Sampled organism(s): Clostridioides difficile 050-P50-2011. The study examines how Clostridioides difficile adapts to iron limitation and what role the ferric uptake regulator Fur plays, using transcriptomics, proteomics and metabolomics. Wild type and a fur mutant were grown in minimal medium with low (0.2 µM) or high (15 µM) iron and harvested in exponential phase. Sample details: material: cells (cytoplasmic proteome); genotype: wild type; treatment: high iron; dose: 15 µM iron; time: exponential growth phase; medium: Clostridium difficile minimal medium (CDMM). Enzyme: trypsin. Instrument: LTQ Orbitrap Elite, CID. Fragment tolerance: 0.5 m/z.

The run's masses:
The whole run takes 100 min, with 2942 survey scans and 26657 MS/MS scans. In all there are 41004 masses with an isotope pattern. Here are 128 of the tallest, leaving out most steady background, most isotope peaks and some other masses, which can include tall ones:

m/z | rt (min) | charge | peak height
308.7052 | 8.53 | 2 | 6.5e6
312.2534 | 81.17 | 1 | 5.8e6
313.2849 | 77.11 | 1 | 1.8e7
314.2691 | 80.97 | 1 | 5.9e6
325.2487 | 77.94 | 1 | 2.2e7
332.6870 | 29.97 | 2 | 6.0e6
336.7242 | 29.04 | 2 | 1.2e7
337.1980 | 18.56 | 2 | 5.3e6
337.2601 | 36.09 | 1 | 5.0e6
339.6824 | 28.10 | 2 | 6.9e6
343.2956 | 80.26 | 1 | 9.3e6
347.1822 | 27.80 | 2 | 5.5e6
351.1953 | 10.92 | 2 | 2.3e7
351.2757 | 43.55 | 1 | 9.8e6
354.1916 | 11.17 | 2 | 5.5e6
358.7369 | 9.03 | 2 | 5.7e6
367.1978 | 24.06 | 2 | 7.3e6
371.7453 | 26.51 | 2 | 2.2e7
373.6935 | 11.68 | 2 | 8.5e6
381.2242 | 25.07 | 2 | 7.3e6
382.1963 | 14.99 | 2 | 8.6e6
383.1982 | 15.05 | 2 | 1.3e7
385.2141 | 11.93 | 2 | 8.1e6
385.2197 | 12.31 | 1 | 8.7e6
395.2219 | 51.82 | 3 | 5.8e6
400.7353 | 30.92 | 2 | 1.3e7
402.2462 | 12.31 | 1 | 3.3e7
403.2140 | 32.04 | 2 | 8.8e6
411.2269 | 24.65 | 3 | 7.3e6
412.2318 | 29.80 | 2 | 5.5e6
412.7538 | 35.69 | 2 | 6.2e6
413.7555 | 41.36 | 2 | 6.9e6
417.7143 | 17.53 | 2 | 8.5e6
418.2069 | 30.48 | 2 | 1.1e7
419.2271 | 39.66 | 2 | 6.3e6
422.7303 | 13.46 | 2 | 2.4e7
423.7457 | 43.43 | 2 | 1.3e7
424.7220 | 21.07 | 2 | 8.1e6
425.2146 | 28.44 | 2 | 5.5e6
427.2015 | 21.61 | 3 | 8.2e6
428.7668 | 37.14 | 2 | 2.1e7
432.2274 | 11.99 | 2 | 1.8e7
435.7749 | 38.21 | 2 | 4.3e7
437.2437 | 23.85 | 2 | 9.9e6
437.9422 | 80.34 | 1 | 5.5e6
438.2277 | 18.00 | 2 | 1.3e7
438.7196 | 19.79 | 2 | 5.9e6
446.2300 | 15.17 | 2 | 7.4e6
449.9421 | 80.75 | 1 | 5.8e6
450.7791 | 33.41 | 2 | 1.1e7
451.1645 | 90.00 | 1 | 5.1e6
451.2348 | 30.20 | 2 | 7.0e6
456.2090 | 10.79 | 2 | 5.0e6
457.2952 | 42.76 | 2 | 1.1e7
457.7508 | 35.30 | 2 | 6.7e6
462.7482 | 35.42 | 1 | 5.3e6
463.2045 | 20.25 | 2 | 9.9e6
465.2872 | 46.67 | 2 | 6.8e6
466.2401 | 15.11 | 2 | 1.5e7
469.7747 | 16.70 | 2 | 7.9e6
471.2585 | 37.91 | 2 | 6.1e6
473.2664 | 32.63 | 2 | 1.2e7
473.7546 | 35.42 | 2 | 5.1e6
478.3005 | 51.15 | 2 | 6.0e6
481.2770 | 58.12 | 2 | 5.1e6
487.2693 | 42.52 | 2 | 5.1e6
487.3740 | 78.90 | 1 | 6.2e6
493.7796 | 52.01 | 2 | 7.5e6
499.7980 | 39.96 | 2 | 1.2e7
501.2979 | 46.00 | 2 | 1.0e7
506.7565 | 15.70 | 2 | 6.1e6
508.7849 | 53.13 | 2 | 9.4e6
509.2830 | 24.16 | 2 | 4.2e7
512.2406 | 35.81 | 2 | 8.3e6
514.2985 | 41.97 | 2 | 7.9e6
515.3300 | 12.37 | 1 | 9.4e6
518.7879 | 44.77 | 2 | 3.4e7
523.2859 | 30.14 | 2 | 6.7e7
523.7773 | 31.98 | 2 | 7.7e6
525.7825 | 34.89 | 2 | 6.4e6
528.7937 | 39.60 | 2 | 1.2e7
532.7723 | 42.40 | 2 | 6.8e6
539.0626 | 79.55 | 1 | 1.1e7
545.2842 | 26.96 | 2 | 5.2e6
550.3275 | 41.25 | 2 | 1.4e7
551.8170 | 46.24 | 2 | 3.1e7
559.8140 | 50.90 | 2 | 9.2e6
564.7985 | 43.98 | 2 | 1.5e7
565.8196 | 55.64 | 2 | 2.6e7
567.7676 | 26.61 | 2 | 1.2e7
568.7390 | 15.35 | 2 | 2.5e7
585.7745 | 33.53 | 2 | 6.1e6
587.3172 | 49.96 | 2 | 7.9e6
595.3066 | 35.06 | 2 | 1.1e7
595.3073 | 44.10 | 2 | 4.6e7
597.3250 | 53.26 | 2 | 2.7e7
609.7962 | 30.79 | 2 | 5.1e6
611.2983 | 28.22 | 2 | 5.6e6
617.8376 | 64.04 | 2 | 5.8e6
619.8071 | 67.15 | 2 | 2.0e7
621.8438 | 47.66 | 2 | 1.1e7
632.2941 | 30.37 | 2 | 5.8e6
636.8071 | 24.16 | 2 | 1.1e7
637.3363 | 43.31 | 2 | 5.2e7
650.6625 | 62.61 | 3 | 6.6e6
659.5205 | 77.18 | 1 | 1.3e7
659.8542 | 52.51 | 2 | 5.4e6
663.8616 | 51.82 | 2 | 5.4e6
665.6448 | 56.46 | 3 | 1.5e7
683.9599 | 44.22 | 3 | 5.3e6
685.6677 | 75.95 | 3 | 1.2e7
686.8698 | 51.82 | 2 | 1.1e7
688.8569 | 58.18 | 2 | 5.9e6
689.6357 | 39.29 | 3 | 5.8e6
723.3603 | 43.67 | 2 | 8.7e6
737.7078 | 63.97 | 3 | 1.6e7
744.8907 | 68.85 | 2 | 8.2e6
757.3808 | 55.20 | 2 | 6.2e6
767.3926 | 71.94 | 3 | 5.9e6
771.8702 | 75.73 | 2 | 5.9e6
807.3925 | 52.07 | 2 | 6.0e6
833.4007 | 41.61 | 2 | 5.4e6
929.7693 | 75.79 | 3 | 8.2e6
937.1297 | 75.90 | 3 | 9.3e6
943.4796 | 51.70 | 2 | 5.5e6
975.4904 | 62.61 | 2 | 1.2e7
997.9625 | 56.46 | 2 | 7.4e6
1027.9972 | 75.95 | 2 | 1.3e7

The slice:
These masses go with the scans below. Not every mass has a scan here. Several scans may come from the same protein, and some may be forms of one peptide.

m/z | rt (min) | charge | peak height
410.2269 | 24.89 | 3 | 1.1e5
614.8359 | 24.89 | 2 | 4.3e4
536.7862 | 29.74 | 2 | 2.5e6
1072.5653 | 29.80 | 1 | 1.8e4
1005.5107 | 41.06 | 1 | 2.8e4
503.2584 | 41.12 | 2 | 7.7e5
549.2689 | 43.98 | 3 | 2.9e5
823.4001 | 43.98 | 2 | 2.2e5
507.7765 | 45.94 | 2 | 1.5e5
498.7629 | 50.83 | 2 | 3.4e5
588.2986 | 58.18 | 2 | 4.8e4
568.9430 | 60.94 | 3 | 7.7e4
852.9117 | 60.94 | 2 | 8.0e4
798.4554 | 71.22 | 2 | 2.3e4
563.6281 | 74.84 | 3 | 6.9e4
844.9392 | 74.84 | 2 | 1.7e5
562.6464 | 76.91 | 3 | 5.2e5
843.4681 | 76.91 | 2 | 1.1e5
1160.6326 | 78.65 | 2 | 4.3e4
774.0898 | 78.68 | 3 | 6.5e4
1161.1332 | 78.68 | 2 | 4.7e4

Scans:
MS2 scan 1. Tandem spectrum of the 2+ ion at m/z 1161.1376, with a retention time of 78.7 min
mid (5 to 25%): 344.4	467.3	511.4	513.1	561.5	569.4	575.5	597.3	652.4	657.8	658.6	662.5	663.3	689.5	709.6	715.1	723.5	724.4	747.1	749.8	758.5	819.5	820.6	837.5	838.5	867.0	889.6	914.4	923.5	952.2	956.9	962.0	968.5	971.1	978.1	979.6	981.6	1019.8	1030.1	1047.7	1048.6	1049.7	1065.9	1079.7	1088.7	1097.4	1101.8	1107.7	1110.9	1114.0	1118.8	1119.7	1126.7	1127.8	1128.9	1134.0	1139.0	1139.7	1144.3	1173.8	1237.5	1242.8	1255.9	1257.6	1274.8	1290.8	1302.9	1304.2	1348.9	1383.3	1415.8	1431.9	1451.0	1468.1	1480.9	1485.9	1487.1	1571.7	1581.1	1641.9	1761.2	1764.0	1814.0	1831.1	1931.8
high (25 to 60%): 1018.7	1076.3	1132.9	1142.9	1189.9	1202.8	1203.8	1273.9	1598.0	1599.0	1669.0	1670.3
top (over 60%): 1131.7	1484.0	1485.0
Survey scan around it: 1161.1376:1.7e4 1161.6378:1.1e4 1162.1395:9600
Putative peptide: YVFEIANPIAAIENLTATTLR at M+1, 99%
Marked peaks:
a4: 511.4
y5: 561.5
b5: 652.4
y6: 662.5
y6 M+1: 663.3
b6: 723.5
b6 M+1: 724.4
b7-H2O: 819.5
b7-NH3: 820.6
b7: 837.5
y8: 889.6
y9: 1018.7
y9 M+1: 1019.8
b9: 1047.7
b10-NH3: 1101.8
b10: 1118.8
b10 M+1: 1119.7
y10: 1131.7
b11: 1189.9
y11: 1202.8
y11 M+1: 1203.8
y12: 1273.9
y12 M+1: 1274.8
b12: 1302.9
b13: 1431.9
y14: 1484.0
y14 M+1: 1485.0
y15: 1598.0
y15 M+1: 1599.0
b15-NH3: 1641.9
y16: 1669.0
b17-NH3: 1814.0
b17: 1831.1

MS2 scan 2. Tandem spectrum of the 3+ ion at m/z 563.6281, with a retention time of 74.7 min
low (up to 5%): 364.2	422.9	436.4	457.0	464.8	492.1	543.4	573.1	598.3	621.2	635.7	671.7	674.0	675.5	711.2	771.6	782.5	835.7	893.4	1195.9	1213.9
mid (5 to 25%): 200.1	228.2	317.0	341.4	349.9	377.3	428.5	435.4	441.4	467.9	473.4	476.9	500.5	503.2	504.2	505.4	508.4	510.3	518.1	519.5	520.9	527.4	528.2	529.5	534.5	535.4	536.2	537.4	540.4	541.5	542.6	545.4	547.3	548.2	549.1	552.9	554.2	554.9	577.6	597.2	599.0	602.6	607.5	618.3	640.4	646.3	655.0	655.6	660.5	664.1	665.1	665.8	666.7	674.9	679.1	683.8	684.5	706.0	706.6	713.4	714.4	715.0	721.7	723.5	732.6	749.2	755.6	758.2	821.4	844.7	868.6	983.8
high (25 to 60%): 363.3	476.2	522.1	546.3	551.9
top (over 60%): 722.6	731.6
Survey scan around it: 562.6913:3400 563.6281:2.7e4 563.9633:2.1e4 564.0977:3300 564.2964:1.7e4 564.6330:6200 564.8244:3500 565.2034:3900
Putative peptide: NIIGELDLDETLTSR, 99%
Marked peaks:
b2: 228.2
b3: 341.4
y3: 363.3
y3 M+1: 364.2
y8²⁺: 467.9
b5-NH3: 510.3
b5: 527.4
y5: 577.6
b11²⁺: 607.5
b6: 640.4
b12-H2O²⁺: 655.0
b12²⁺: 664.1
y12²⁺: 674.9
b13²⁺: 714.4
y13-H2O²⁺: 722.6
y13²⁺: 731.6
b14-H2O²⁺: 749.2
b7: 755.6
y7: 821.4
b8: 868.6

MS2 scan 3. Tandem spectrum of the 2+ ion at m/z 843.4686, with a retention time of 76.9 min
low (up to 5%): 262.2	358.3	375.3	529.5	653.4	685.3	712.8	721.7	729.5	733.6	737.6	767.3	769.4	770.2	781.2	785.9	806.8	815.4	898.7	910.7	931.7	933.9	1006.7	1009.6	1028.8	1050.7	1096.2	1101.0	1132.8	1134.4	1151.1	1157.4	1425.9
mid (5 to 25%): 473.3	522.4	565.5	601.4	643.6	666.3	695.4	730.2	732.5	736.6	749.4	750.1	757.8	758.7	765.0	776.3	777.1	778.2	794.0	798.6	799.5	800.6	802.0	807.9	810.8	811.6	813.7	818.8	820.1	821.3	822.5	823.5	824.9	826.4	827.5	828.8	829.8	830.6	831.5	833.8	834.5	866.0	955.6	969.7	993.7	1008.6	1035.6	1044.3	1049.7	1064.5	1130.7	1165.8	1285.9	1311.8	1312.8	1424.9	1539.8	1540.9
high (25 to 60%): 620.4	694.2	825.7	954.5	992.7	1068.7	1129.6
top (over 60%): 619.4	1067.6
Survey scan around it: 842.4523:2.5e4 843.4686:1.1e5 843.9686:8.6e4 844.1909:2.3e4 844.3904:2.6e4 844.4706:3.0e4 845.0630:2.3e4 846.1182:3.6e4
Putative peptide: VAETGVHFLIPFLDK, 99%
Marked peaks:
y2: 262.2
y3: 375.3
y4: 522.4
y9²⁺: 565.5
y5-H2O: 601.4
y5: 619.4
y5 M+1: 620.4
y12²⁺: 694.2
y6: 732.5
y6 M+1: 733.6
y13²⁺: 758.7
y14²⁺: 794.0
b8-H2O: 823.5
prec-H2O²⁺: 834.5
b9: 954.5
b9 M+1: 955.6
y8: 992.7
y8 M+1: 993.7
b10-H2O: 1049.7
b10-H2O M+1: 1050.7
b10: 1067.6
b10 M+1: 1068.7
y9: 1129.6
y9 M+1: 1130.7
y11: 1285.9
b12: 1311.8
b12 M+1: 1312.8
b13: 1424.9
b13 M+1: 1425.9
b14: 1539.8
b14 M+1: 1540.9

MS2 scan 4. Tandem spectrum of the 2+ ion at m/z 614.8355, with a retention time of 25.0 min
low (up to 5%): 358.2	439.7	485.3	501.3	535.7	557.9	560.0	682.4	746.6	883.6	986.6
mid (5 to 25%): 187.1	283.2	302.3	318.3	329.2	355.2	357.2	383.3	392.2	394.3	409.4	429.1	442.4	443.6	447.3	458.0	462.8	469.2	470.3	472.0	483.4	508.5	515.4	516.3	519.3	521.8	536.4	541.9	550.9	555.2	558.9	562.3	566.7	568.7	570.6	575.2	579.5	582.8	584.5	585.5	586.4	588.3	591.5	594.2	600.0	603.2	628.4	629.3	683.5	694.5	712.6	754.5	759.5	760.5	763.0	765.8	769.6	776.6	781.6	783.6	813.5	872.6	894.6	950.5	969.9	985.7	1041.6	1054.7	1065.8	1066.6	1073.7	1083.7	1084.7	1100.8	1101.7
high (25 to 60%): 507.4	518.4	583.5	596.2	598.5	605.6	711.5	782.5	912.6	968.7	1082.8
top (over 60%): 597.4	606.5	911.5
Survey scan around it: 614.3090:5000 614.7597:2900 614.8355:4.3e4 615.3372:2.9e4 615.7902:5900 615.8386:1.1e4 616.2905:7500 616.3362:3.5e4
Putative peptide: REAILQAEGNK, 99%
Marked peaks:
y3: 318.3
a3: 329.2
b3: 357.2
a4: 442.4
y4: 447.3
b4: 470.3
y5-NH3: 501.3
y5: 518.4
y5 M+1: 519.3
b10²⁺: 541.9
b5: 583.5
b5 M+1: 584.5
prec-H2O²⁺: 605.6
y6-H2O: 628.4
a6: 683.5
b6-NH3: 694.5
b6: 711.5
b6 M+1: 712.6
a7: 754.5
y7: 759.5
b7: 782.5
b7 M+1: 783.6
y8: 872.6
a8: 883.6
b8-NH3: 894.6
b8: 911.5
b8 M+1: 912.6
b9-H2O: 950.5
b9: 968.7
b9 M+1: 969.9
b10: 1082.8
b10 M+1: 1083.7

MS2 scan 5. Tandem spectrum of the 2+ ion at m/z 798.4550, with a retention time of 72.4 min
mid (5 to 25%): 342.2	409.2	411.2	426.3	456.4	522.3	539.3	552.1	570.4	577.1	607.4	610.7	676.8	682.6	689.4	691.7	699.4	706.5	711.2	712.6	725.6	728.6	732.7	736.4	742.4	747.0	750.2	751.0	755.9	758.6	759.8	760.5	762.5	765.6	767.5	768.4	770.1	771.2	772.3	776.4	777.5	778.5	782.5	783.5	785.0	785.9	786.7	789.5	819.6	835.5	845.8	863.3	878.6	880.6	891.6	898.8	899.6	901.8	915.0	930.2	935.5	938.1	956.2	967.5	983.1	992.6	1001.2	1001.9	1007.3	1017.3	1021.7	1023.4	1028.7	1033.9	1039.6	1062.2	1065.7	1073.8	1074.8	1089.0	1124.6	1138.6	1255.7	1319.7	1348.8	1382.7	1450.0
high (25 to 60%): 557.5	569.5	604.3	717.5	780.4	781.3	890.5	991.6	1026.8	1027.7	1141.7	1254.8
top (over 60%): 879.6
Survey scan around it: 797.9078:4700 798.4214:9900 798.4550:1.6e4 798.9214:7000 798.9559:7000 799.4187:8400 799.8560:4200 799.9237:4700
Putative peptide: EIVIDFPPQPVITK, 99%
Marked peaks:
b3: 342.2
y5: 557.5
b5: 570.4
a6: 689.4
b6-H2O: 699.4
b6: 717.5
y7-NH3: 765.6
prec-H2O²⁺: 789.5
y8: 879.6
y8 M+1: 880.6
b9-H2O: 1021.7
b9: 1039.6
y10-NH3: 1124.6
y10: 1141.7
y11: 1254.8
y11 M+1: 1255.7
b12: 1348.8

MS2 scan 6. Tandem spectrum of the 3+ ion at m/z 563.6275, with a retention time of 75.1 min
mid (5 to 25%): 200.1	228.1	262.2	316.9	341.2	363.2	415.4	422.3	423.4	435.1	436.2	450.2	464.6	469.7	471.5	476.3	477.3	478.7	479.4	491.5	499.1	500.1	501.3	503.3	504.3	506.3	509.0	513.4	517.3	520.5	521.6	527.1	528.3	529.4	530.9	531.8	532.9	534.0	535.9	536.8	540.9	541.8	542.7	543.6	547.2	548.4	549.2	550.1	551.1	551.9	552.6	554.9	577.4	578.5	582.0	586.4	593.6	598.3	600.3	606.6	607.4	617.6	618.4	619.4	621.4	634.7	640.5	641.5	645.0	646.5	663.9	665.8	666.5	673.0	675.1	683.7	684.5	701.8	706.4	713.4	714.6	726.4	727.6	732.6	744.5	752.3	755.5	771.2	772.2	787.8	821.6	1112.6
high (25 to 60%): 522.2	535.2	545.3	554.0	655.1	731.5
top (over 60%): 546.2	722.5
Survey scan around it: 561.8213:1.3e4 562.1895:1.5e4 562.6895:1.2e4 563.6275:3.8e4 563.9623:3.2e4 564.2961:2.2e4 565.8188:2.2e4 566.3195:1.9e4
Same precursor as scan 2 and at about the same time. The peaks in common include that scan's b11²⁺, b12²⁺, b13²⁺, y3, y5, y7, y12²⁺ and y13²⁺.
Putative peptide: NIIGELDLDETLTSR, 99%
Marked peaks:
a2: 200.1
b2: 228.1
y2: 262.2
b3: 341.2
y3: 363.2
b8²⁺: 435.1
y4: 476.3
y4 M+1: 477.3
b5: 527.1
y5: 577.4
y5 M+1: 578.5
y10²⁺: 582.0
b11-H2O²⁺: 598.3
b11²⁺: 607.4
b6: 640.5
y11²⁺: 646.5
b12-H2O²⁺: 655.1
b12²⁺: 663.9
y12²⁺: 675.1
y6: 706.4
b13²⁺: 714.6
y13-H2O²⁺: 722.5
y13²⁺: 731.5
b7: 755.5
y14²⁺: 787.8
y7: 821.6
b10: 1112.6

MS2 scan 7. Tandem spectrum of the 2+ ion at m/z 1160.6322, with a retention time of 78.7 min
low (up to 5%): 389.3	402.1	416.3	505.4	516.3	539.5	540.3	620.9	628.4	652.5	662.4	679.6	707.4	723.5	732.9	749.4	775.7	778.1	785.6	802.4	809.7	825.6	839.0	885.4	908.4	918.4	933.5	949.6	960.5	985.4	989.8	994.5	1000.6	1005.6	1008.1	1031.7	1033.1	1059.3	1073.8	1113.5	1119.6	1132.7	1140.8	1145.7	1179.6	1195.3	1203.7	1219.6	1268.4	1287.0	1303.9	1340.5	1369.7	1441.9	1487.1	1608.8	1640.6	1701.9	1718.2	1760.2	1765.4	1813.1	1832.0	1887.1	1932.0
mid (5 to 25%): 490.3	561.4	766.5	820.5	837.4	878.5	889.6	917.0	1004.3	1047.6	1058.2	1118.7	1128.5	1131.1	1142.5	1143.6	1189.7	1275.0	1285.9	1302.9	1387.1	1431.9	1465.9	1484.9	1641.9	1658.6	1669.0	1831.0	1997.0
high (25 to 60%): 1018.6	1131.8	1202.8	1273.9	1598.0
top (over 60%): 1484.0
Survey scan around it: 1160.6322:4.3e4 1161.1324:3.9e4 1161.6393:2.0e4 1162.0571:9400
Putative peptide: YVFEIANPIAAIENLTATTLR, 99%
Marked peaks:
y3: 389.3
y4: 490.3
b4: 539.5
y5: 561.4
b5: 652.5
y6: 662.4
b6: 723.5
y7: 775.7
b7-NH3: 820.5
b7: 837.4
y8: 889.6
y9-H2O: 1000.6
y9: 1018.6
b9: 1047.6
b10: 1118.7
b10 M+1: 1119.6
y10: 1131.8
y10 M+1: 1132.7
b11: 1189.7
y11: 1202.8
y11 M+1: 1203.7
y12: 1273.9
y12 M+1: 1275.0
b12-NH3: 1285.9
b12-NH3 M+1: 1287.0
b12: 1302.9
b12 M+1: 1303.9
y13: 1387.1
b13: 1431.9
y14-H2O: 1465.9
y14: 1484.0
y14 M+1: 1484.9
y15: 1598.0
b15-NH3: 1641.9
y16: 1669.0
b16: 1760.2
b17-H2O: 1813.1
b17: 1831.0
b17 M+1: 1832.0
b18: 1932.0

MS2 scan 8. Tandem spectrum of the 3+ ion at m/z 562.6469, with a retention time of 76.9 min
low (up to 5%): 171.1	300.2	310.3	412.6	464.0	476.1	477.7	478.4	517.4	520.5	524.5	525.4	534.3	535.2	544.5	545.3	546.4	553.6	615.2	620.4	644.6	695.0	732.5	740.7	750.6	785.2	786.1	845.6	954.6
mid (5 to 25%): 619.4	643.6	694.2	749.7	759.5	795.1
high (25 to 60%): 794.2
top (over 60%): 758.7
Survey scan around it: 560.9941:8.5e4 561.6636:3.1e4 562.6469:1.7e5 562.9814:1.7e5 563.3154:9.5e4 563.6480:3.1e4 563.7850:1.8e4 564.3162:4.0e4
Same neutral mass as scan 3, at another charge and at about the same time. Shared peaks include that scan's y5, y12²⁺, y13²⁺ and y14²⁺.
Putative peptide: VAETGVHFLIPFLDK, 99%
Marked peaks:
b2: 171.1
y5²⁺: 310.3
b9²⁺: 477.7
b10²⁺: 534.3
y5: 619.4
y5 M+1: 620.4
y11²⁺: 643.6
y12²⁺: 694.2
y13-H2O²⁺ or y13-NH3²⁺: 749.7
y13²⁺: 758.7
y14²⁺: 794.2

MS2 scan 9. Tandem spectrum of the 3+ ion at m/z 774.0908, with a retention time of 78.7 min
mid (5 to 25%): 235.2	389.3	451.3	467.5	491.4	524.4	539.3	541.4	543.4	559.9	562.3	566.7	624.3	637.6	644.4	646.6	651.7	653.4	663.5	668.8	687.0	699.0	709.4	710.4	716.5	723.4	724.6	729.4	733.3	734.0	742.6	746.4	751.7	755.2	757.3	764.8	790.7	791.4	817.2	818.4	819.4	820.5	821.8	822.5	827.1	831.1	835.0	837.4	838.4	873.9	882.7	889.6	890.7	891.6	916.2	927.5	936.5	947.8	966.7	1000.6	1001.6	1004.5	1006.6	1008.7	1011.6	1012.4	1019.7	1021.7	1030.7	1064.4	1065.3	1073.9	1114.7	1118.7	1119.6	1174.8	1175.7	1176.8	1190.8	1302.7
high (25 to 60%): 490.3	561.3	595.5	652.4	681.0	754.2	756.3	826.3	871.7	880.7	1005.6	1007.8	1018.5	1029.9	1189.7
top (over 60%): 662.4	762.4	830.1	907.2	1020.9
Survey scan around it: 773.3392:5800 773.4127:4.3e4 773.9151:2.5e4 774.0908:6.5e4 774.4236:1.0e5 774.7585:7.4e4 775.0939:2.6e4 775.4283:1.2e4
Same neutral mass as scan 7, in a different charge state and at about the same time. Recurring here: that scan's b11, b12, y3, y4, y5, y6, y8 and y9.
Putative peptide: YVFEIANPIAAIENLTATTLR, 99%
Marked peaks:
a2: 235.2
y3: 389.3
y4: 490.3
y4 M+1: 491.4
b4: 539.3
y5-H2O: 543.4
b10²⁺: 559.9
y5: 561.3
y5 M+1: 562.3
y10²⁺: 566.7
b11²⁺: 595.5
a5: 624.3
y12²⁺: 637.6
y6-H2O: 644.4
y6: 662.4
y6 M+1: 663.5
b13²⁺: 716.5
b6: 723.4
b6 M+1: 724.6
y14²⁺: 742.6
b7-H2O: 819.4
b7-H2O M+1: 820.5
b15²⁺: 830.1
y16²⁺: 835.0
b7: 837.4
b7 M+1: 838.4
b16²⁺: 880.7
y8: 889.6
y8 M+1: 890.7
y17²⁺: 891.6
b17-H2O²⁺: 907.2
b17²⁺: 916.2
b18²⁺: 966.7
y9-H2O: 1000.6
y9-NH3: 1001.6
y9: 1018.5
y9 M+1: 1019.7
y19²⁺: 1029.9
b20²⁺: 1073.9
b10: 1118.7
b10 M+1: 1119.6
b11: 1189.7
b11 M+1: 1190.8
b12: 1302.7

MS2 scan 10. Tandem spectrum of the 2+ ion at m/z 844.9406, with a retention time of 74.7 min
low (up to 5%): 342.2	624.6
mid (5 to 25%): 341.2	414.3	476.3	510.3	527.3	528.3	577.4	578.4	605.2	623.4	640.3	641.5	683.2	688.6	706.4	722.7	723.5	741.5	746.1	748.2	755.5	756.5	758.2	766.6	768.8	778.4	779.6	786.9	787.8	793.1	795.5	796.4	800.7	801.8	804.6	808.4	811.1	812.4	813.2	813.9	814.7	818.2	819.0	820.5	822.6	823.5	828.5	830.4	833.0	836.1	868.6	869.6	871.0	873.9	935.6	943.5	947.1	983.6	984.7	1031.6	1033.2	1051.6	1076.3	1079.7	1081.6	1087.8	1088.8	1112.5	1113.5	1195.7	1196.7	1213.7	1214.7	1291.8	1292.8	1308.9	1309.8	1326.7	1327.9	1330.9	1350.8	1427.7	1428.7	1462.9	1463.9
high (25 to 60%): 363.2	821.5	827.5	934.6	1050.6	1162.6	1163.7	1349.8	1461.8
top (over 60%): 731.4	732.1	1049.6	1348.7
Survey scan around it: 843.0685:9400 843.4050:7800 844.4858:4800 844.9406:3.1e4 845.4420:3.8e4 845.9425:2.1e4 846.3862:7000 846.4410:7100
Same neutral mass as scan 2, at another charge and at about the same time. Shared peaks include scan 2's b5, b6, b7, b8, y3, y5, y7 and y13²⁺.
Putative peptide: NIIGELDLDETLTSR, 99%
Marked peaks:
b3: 341.2
y3: 363.2
y4: 476.3
b5-NH3: 510.3
b5: 527.3
y5: 577.4
y5 M+1: 578.4
b6-NH3: 623.4
b6-NH3 M+1: 624.6
b6: 640.3
b6 M+1: 641.5
y6: 706.4
y13²⁺: 731.4
b7: 755.5
y7: 821.5
y7 M+1: 822.6
prec-H2O²⁺: 836.1
b8: 868.6
y8: 934.6
y8 M+1: 935.6
b9: 983.6
b9 M+1: 984.7
y9-H2O: 1031.6
y9: 1049.6
y9 M+1: 1050.6
b10: 1112.5
b10 M+1: 1113.5
y10: 1162.6
y10 M+1: 1163.7
b11: 1213.7
b11 M+1: 1214.7
y11: 1291.8
y11 M+1: 1292.8
b12: 1326.7
b12 M+1: 1327.9
y12: 1348.7
y12 M+1: 1349.8
b13: 1427.7
b13 M+1: 1428.7
y13: 1461.8
y13 M+1: 1462.9

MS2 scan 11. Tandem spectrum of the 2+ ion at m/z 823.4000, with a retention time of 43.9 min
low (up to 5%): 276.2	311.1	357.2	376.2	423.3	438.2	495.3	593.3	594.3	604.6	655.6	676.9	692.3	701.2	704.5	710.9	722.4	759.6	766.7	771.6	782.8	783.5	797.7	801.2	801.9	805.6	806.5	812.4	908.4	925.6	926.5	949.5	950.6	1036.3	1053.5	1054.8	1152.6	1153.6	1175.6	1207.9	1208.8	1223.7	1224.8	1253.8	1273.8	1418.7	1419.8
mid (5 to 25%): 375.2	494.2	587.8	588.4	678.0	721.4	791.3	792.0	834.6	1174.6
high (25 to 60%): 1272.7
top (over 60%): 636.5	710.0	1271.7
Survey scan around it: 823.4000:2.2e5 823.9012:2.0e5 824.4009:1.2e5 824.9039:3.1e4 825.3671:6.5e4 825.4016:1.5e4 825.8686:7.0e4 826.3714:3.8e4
Putative peptide: NIM[Oxidation]PPQDIQVAM[Oxidation]EK, 99%
Marked peaks:
y2: 276.2
b3-H2O: 357.2
b3: 375.2
b3 M+1: 376.2
y3: 423.3
y4: 494.2
y4 M+1: 495.3
y10²⁺: 587.8
y5: 593.3
y5 M+1: 594.3
y11²⁺: 636.5
y12²⁺: 710.0
y6: 721.4
y6 M+1: 722.4
b7: 812.4
y7: 834.6
b8: 925.6
b8 M+1: 926.5
y8: 949.5
y8 M+1: 950.6
b9: 1053.5
b10: 1152.6
b10 M+1: 1153.6
y10: 1174.6
y10 M+1: 1175.6
b11: 1223.7
b11 M+1: 1224.8
y11: 1271.7
y11 M+1: 1272.7
y12: 1418.7
y12 M+1: 1419.8

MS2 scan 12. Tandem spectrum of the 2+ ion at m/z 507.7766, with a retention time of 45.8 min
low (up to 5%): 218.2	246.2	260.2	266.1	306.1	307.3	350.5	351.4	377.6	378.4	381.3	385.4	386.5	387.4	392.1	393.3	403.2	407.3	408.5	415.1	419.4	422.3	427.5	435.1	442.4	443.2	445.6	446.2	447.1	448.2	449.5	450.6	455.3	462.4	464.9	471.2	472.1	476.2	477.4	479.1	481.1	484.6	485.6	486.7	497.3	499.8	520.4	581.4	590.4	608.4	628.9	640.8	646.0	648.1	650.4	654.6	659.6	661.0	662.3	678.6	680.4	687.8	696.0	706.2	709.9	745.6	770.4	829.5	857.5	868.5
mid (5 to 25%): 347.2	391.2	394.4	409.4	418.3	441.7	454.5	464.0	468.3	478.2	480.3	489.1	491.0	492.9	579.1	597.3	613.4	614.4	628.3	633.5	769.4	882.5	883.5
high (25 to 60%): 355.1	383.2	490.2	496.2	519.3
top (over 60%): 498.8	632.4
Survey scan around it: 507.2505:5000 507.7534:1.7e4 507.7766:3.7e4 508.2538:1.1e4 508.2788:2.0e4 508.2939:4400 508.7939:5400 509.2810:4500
Putative peptide: [Gln->pyro-Glu]-QSAILTAEAK, 99%
Marked peaks:
y2: 218.2
y3: 347.2
a4: 355.1
b4: 383.2
y4: 418.3
y4 M+1: 419.4
b5-H2O: 478.2
b5: 496.2
b5 M+1: 497.3
prec-H2O²⁺: 498.8
y5: 519.3
y5 M+1: 520.4
b6: 597.3
y6: 632.4
y6 M+1: 633.5
b7-H2O: 650.4
a8: 769.4
b9: 868.5

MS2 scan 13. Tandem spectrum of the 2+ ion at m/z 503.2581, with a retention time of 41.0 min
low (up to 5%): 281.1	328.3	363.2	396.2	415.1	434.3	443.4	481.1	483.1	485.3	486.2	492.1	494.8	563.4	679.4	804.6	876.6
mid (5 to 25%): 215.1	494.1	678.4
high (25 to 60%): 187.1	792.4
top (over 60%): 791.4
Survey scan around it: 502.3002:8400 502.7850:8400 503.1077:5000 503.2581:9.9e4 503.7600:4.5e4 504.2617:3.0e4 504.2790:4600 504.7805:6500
Putative peptide: TILDEATDK, 99%
Marked peaks:
a2: 187.1
b2: 215.1
b3: 328.3
y3: 363.2
y7²⁺: 396.2
b4: 443.4
prec-H2O²⁺: 494.1
y6: 678.4
y6 M+1: 679.4
y7: 791.4
y7 M+1: 792.4

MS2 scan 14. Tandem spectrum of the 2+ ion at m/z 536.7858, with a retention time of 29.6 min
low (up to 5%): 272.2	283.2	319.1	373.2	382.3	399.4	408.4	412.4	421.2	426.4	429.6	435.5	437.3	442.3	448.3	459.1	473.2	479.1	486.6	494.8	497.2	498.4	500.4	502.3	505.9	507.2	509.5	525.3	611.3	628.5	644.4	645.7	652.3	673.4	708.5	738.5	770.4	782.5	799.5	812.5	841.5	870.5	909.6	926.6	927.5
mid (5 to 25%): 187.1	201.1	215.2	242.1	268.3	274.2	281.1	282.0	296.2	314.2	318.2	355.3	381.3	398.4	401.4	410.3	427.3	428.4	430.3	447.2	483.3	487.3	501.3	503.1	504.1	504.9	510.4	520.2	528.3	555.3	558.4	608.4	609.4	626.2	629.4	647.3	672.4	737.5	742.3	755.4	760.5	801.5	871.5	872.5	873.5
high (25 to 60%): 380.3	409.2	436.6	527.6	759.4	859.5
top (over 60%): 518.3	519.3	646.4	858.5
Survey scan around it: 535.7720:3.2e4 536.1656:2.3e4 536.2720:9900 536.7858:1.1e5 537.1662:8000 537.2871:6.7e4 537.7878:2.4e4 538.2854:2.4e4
Relative to scan 4, this peptide measures about 156.10 Da lighter. Recurring here: scan 4's y3, y4, y5, y7 and y8. Shifted by that mass: scan 4's b3 to 201.1 (b2 here), b4 to 314.2 (b3 here), b5 to 427.3 (b4 here), b6 to 555.3 (b5 here), b8 to 755.4 (b7 here).
Putative peptide: EAILQAEGNK, 99%
Marked peaks:
b2: 201.1
b3-H2O: 296.2
b3: 314.2
y3: 318.2
y7²⁺: 380.3
b4-H2O: 409.2
b4-H2O M+1: 410.3
b4: 427.3
y8²⁺: 436.6
y4: 447.2
y4 M+1: 448.3
y5: 518.3
prec-H2O²⁺: 527.6
b5: 555.3
b6-H2O: 608.4
y6: 646.4
y6 M+1: 647.3
b7-H2O: 737.5
b7-H2O M+1: 738.5
y7-NH3: 742.3
b7: 755.4
y7: 759.4
y7 M+1: 760.5
b8: 812.5
y8: 872.5
y8 M+1: 873.5

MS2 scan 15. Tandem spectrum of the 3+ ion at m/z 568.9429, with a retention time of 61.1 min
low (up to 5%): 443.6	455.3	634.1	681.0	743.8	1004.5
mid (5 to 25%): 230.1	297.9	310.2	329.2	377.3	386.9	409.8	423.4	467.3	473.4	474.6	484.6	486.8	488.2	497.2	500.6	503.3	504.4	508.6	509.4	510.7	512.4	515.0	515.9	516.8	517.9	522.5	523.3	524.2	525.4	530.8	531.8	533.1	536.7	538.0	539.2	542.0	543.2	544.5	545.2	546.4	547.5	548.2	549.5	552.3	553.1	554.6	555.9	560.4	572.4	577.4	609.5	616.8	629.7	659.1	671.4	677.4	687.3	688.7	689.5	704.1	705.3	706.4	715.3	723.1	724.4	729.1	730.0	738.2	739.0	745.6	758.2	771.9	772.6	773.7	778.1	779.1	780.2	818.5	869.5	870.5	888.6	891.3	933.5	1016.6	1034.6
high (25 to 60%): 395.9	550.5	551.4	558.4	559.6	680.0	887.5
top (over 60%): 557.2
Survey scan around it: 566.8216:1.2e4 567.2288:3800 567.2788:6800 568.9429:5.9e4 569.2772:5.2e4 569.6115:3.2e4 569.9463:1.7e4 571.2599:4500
Putative peptide: DNVTM[Oxidation]QIDTVVYYK, 99%
Marked peaks:
b2: 230.1
y2: 310.2
b3: 329.2
b7²⁺: 409.8
y3-H2O: 455.3
b8²⁺: 467.3
y3: 473.4
y3 M+1: 474.6
b9²⁺: 517.9
y4: 572.4
b5: 577.4
b11²⁺: 616.8
y5: 671.4
y11-H2O²⁺: 680.0
b6-H2O: 687.3
b6: 705.3
b6 M+1: 706.4
b7: 818.5
y7-H2O: 869.5
y7-H2O M+1: 870.5
y7: 887.5
y7 M+1: 888.6
b8: 933.5
b9: 1034.6

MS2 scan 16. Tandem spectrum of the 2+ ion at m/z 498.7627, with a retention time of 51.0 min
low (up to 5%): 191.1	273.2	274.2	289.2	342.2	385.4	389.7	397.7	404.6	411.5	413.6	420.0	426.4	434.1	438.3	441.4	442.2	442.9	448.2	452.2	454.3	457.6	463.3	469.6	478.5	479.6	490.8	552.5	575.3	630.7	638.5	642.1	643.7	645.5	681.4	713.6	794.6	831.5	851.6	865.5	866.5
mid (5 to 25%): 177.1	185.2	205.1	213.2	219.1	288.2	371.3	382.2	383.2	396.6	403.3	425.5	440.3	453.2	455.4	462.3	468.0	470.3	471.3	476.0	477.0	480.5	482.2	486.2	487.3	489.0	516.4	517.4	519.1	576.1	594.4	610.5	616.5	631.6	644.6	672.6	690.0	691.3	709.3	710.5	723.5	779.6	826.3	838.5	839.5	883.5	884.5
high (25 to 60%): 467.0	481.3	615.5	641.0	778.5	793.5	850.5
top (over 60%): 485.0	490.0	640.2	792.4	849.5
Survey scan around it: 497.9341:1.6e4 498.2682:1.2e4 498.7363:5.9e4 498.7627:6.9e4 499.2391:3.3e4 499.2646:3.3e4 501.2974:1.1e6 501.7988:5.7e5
Putative peptide: M[Oxidation]AYVIDLR, 99%
Marked peaks:
a2: 191.1
b2: 219.1
y2: 288.2
b3: 382.2
b3 M+1: 383.2
y3: 403.3
b4: 481.3
b4 M+1: 482.2
prec-H2O²⁺: 490.0
y4: 516.4
y4 M+1: 517.4
b5: 594.4
y5: 615.5
y5 M+1: 616.5
b6-H2O: 691.3
b6: 709.3
b6 M+1: 710.5
y6: 778.5
y6 M+1: 779.6
y7: 849.5
y7 M+1: 850.5

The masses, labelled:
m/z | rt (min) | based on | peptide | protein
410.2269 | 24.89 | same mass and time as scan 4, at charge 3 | REAILQAEGNK | Band 7 domain-containing protein (A0A069AU23)
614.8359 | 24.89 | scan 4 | REAILQAEGNK | Band 7 domain-containing protein (A0A069AU23)
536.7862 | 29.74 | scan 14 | EAILQAEGNK | Band 7 domain-containing protein (A0A069AU23)
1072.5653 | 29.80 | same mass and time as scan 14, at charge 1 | EAILQAEGNK | Band 7 domain-containing protein (A0A069AU23)
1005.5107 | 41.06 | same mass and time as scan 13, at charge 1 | TILDEATDK | Band 7 domain-containing protein (A0A069AU23)
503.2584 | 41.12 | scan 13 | TILDEATDK | Band 7 domain-containing protein (A0A069AU23)
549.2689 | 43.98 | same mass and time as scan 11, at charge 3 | NIM[Oxidation]PPQDIQVAM[Oxidation]EK | Band 7 domain-containing protein (A0A069AU23)
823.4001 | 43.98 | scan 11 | NIM[Oxidation]PPQDIQVAM[Oxidation]EK | Band 7 domain-containing protein (A0A069AU23)
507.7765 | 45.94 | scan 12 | [Gln->pyro-Glu]-QSAILTAEAK | Band 7 domain-containing protein (A0A069AU23)
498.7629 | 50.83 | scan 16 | M[Oxidation]AYVIDLR | Band 7 domain-containing protein (A0A069AU23)
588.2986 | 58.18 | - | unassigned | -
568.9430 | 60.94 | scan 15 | DNVTM[Oxidation]QIDTVVYYK | Band 7 domain-containing protein (A0A069AU23)
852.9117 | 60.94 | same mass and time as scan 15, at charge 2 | DNVTM[Oxidation]QIDTVVYYK | Band 7 domain-containing protein (A0A069AU23)
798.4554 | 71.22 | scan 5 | EIVIDFPPQPVITK | Band 7 domain-containing protein (A0A069AU23)
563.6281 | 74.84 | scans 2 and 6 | NIIGELDLDETLTSR | Band 7 domain-containing protein (A0A069AU23)
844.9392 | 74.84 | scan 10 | NIIGELDLDETLTSR | Band 7 domain-containing protein (A0A069AU23)
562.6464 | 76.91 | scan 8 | VAETGVHFLIPFLDK | Band 7 domain-containing protein (A0A069AU23)
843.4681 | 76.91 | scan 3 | VAETGVHFLIPFLDK | Band 7 domain-containing protein (A0A069AU23)
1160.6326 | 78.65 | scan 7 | YVFEIANPIAAIENLTATTLR | Band 7 domain-containing protein (A0A069AU23)
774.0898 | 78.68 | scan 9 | YVFEIANPIAAIENLTATTLR | Band 7 domain-containing protein (A0A069AU23)
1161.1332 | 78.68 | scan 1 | YVFEIANPIAAIENLTATTLR at M+1 | Band 7 domain-containing protein (A0A069AU23)

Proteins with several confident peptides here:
- Scans 1, 2, 3, 4, 5, 6, 7, 8, 9, 10, 11, 12, 13, 14, 15 and 16: 11 peptides of Band 7 domain-containing protein (BN1095_630004, A0A069AU23). These scans cover residues 43-93, 100-135, 144-152, 164-177, 186-196 and 208-217 of its 347 residues.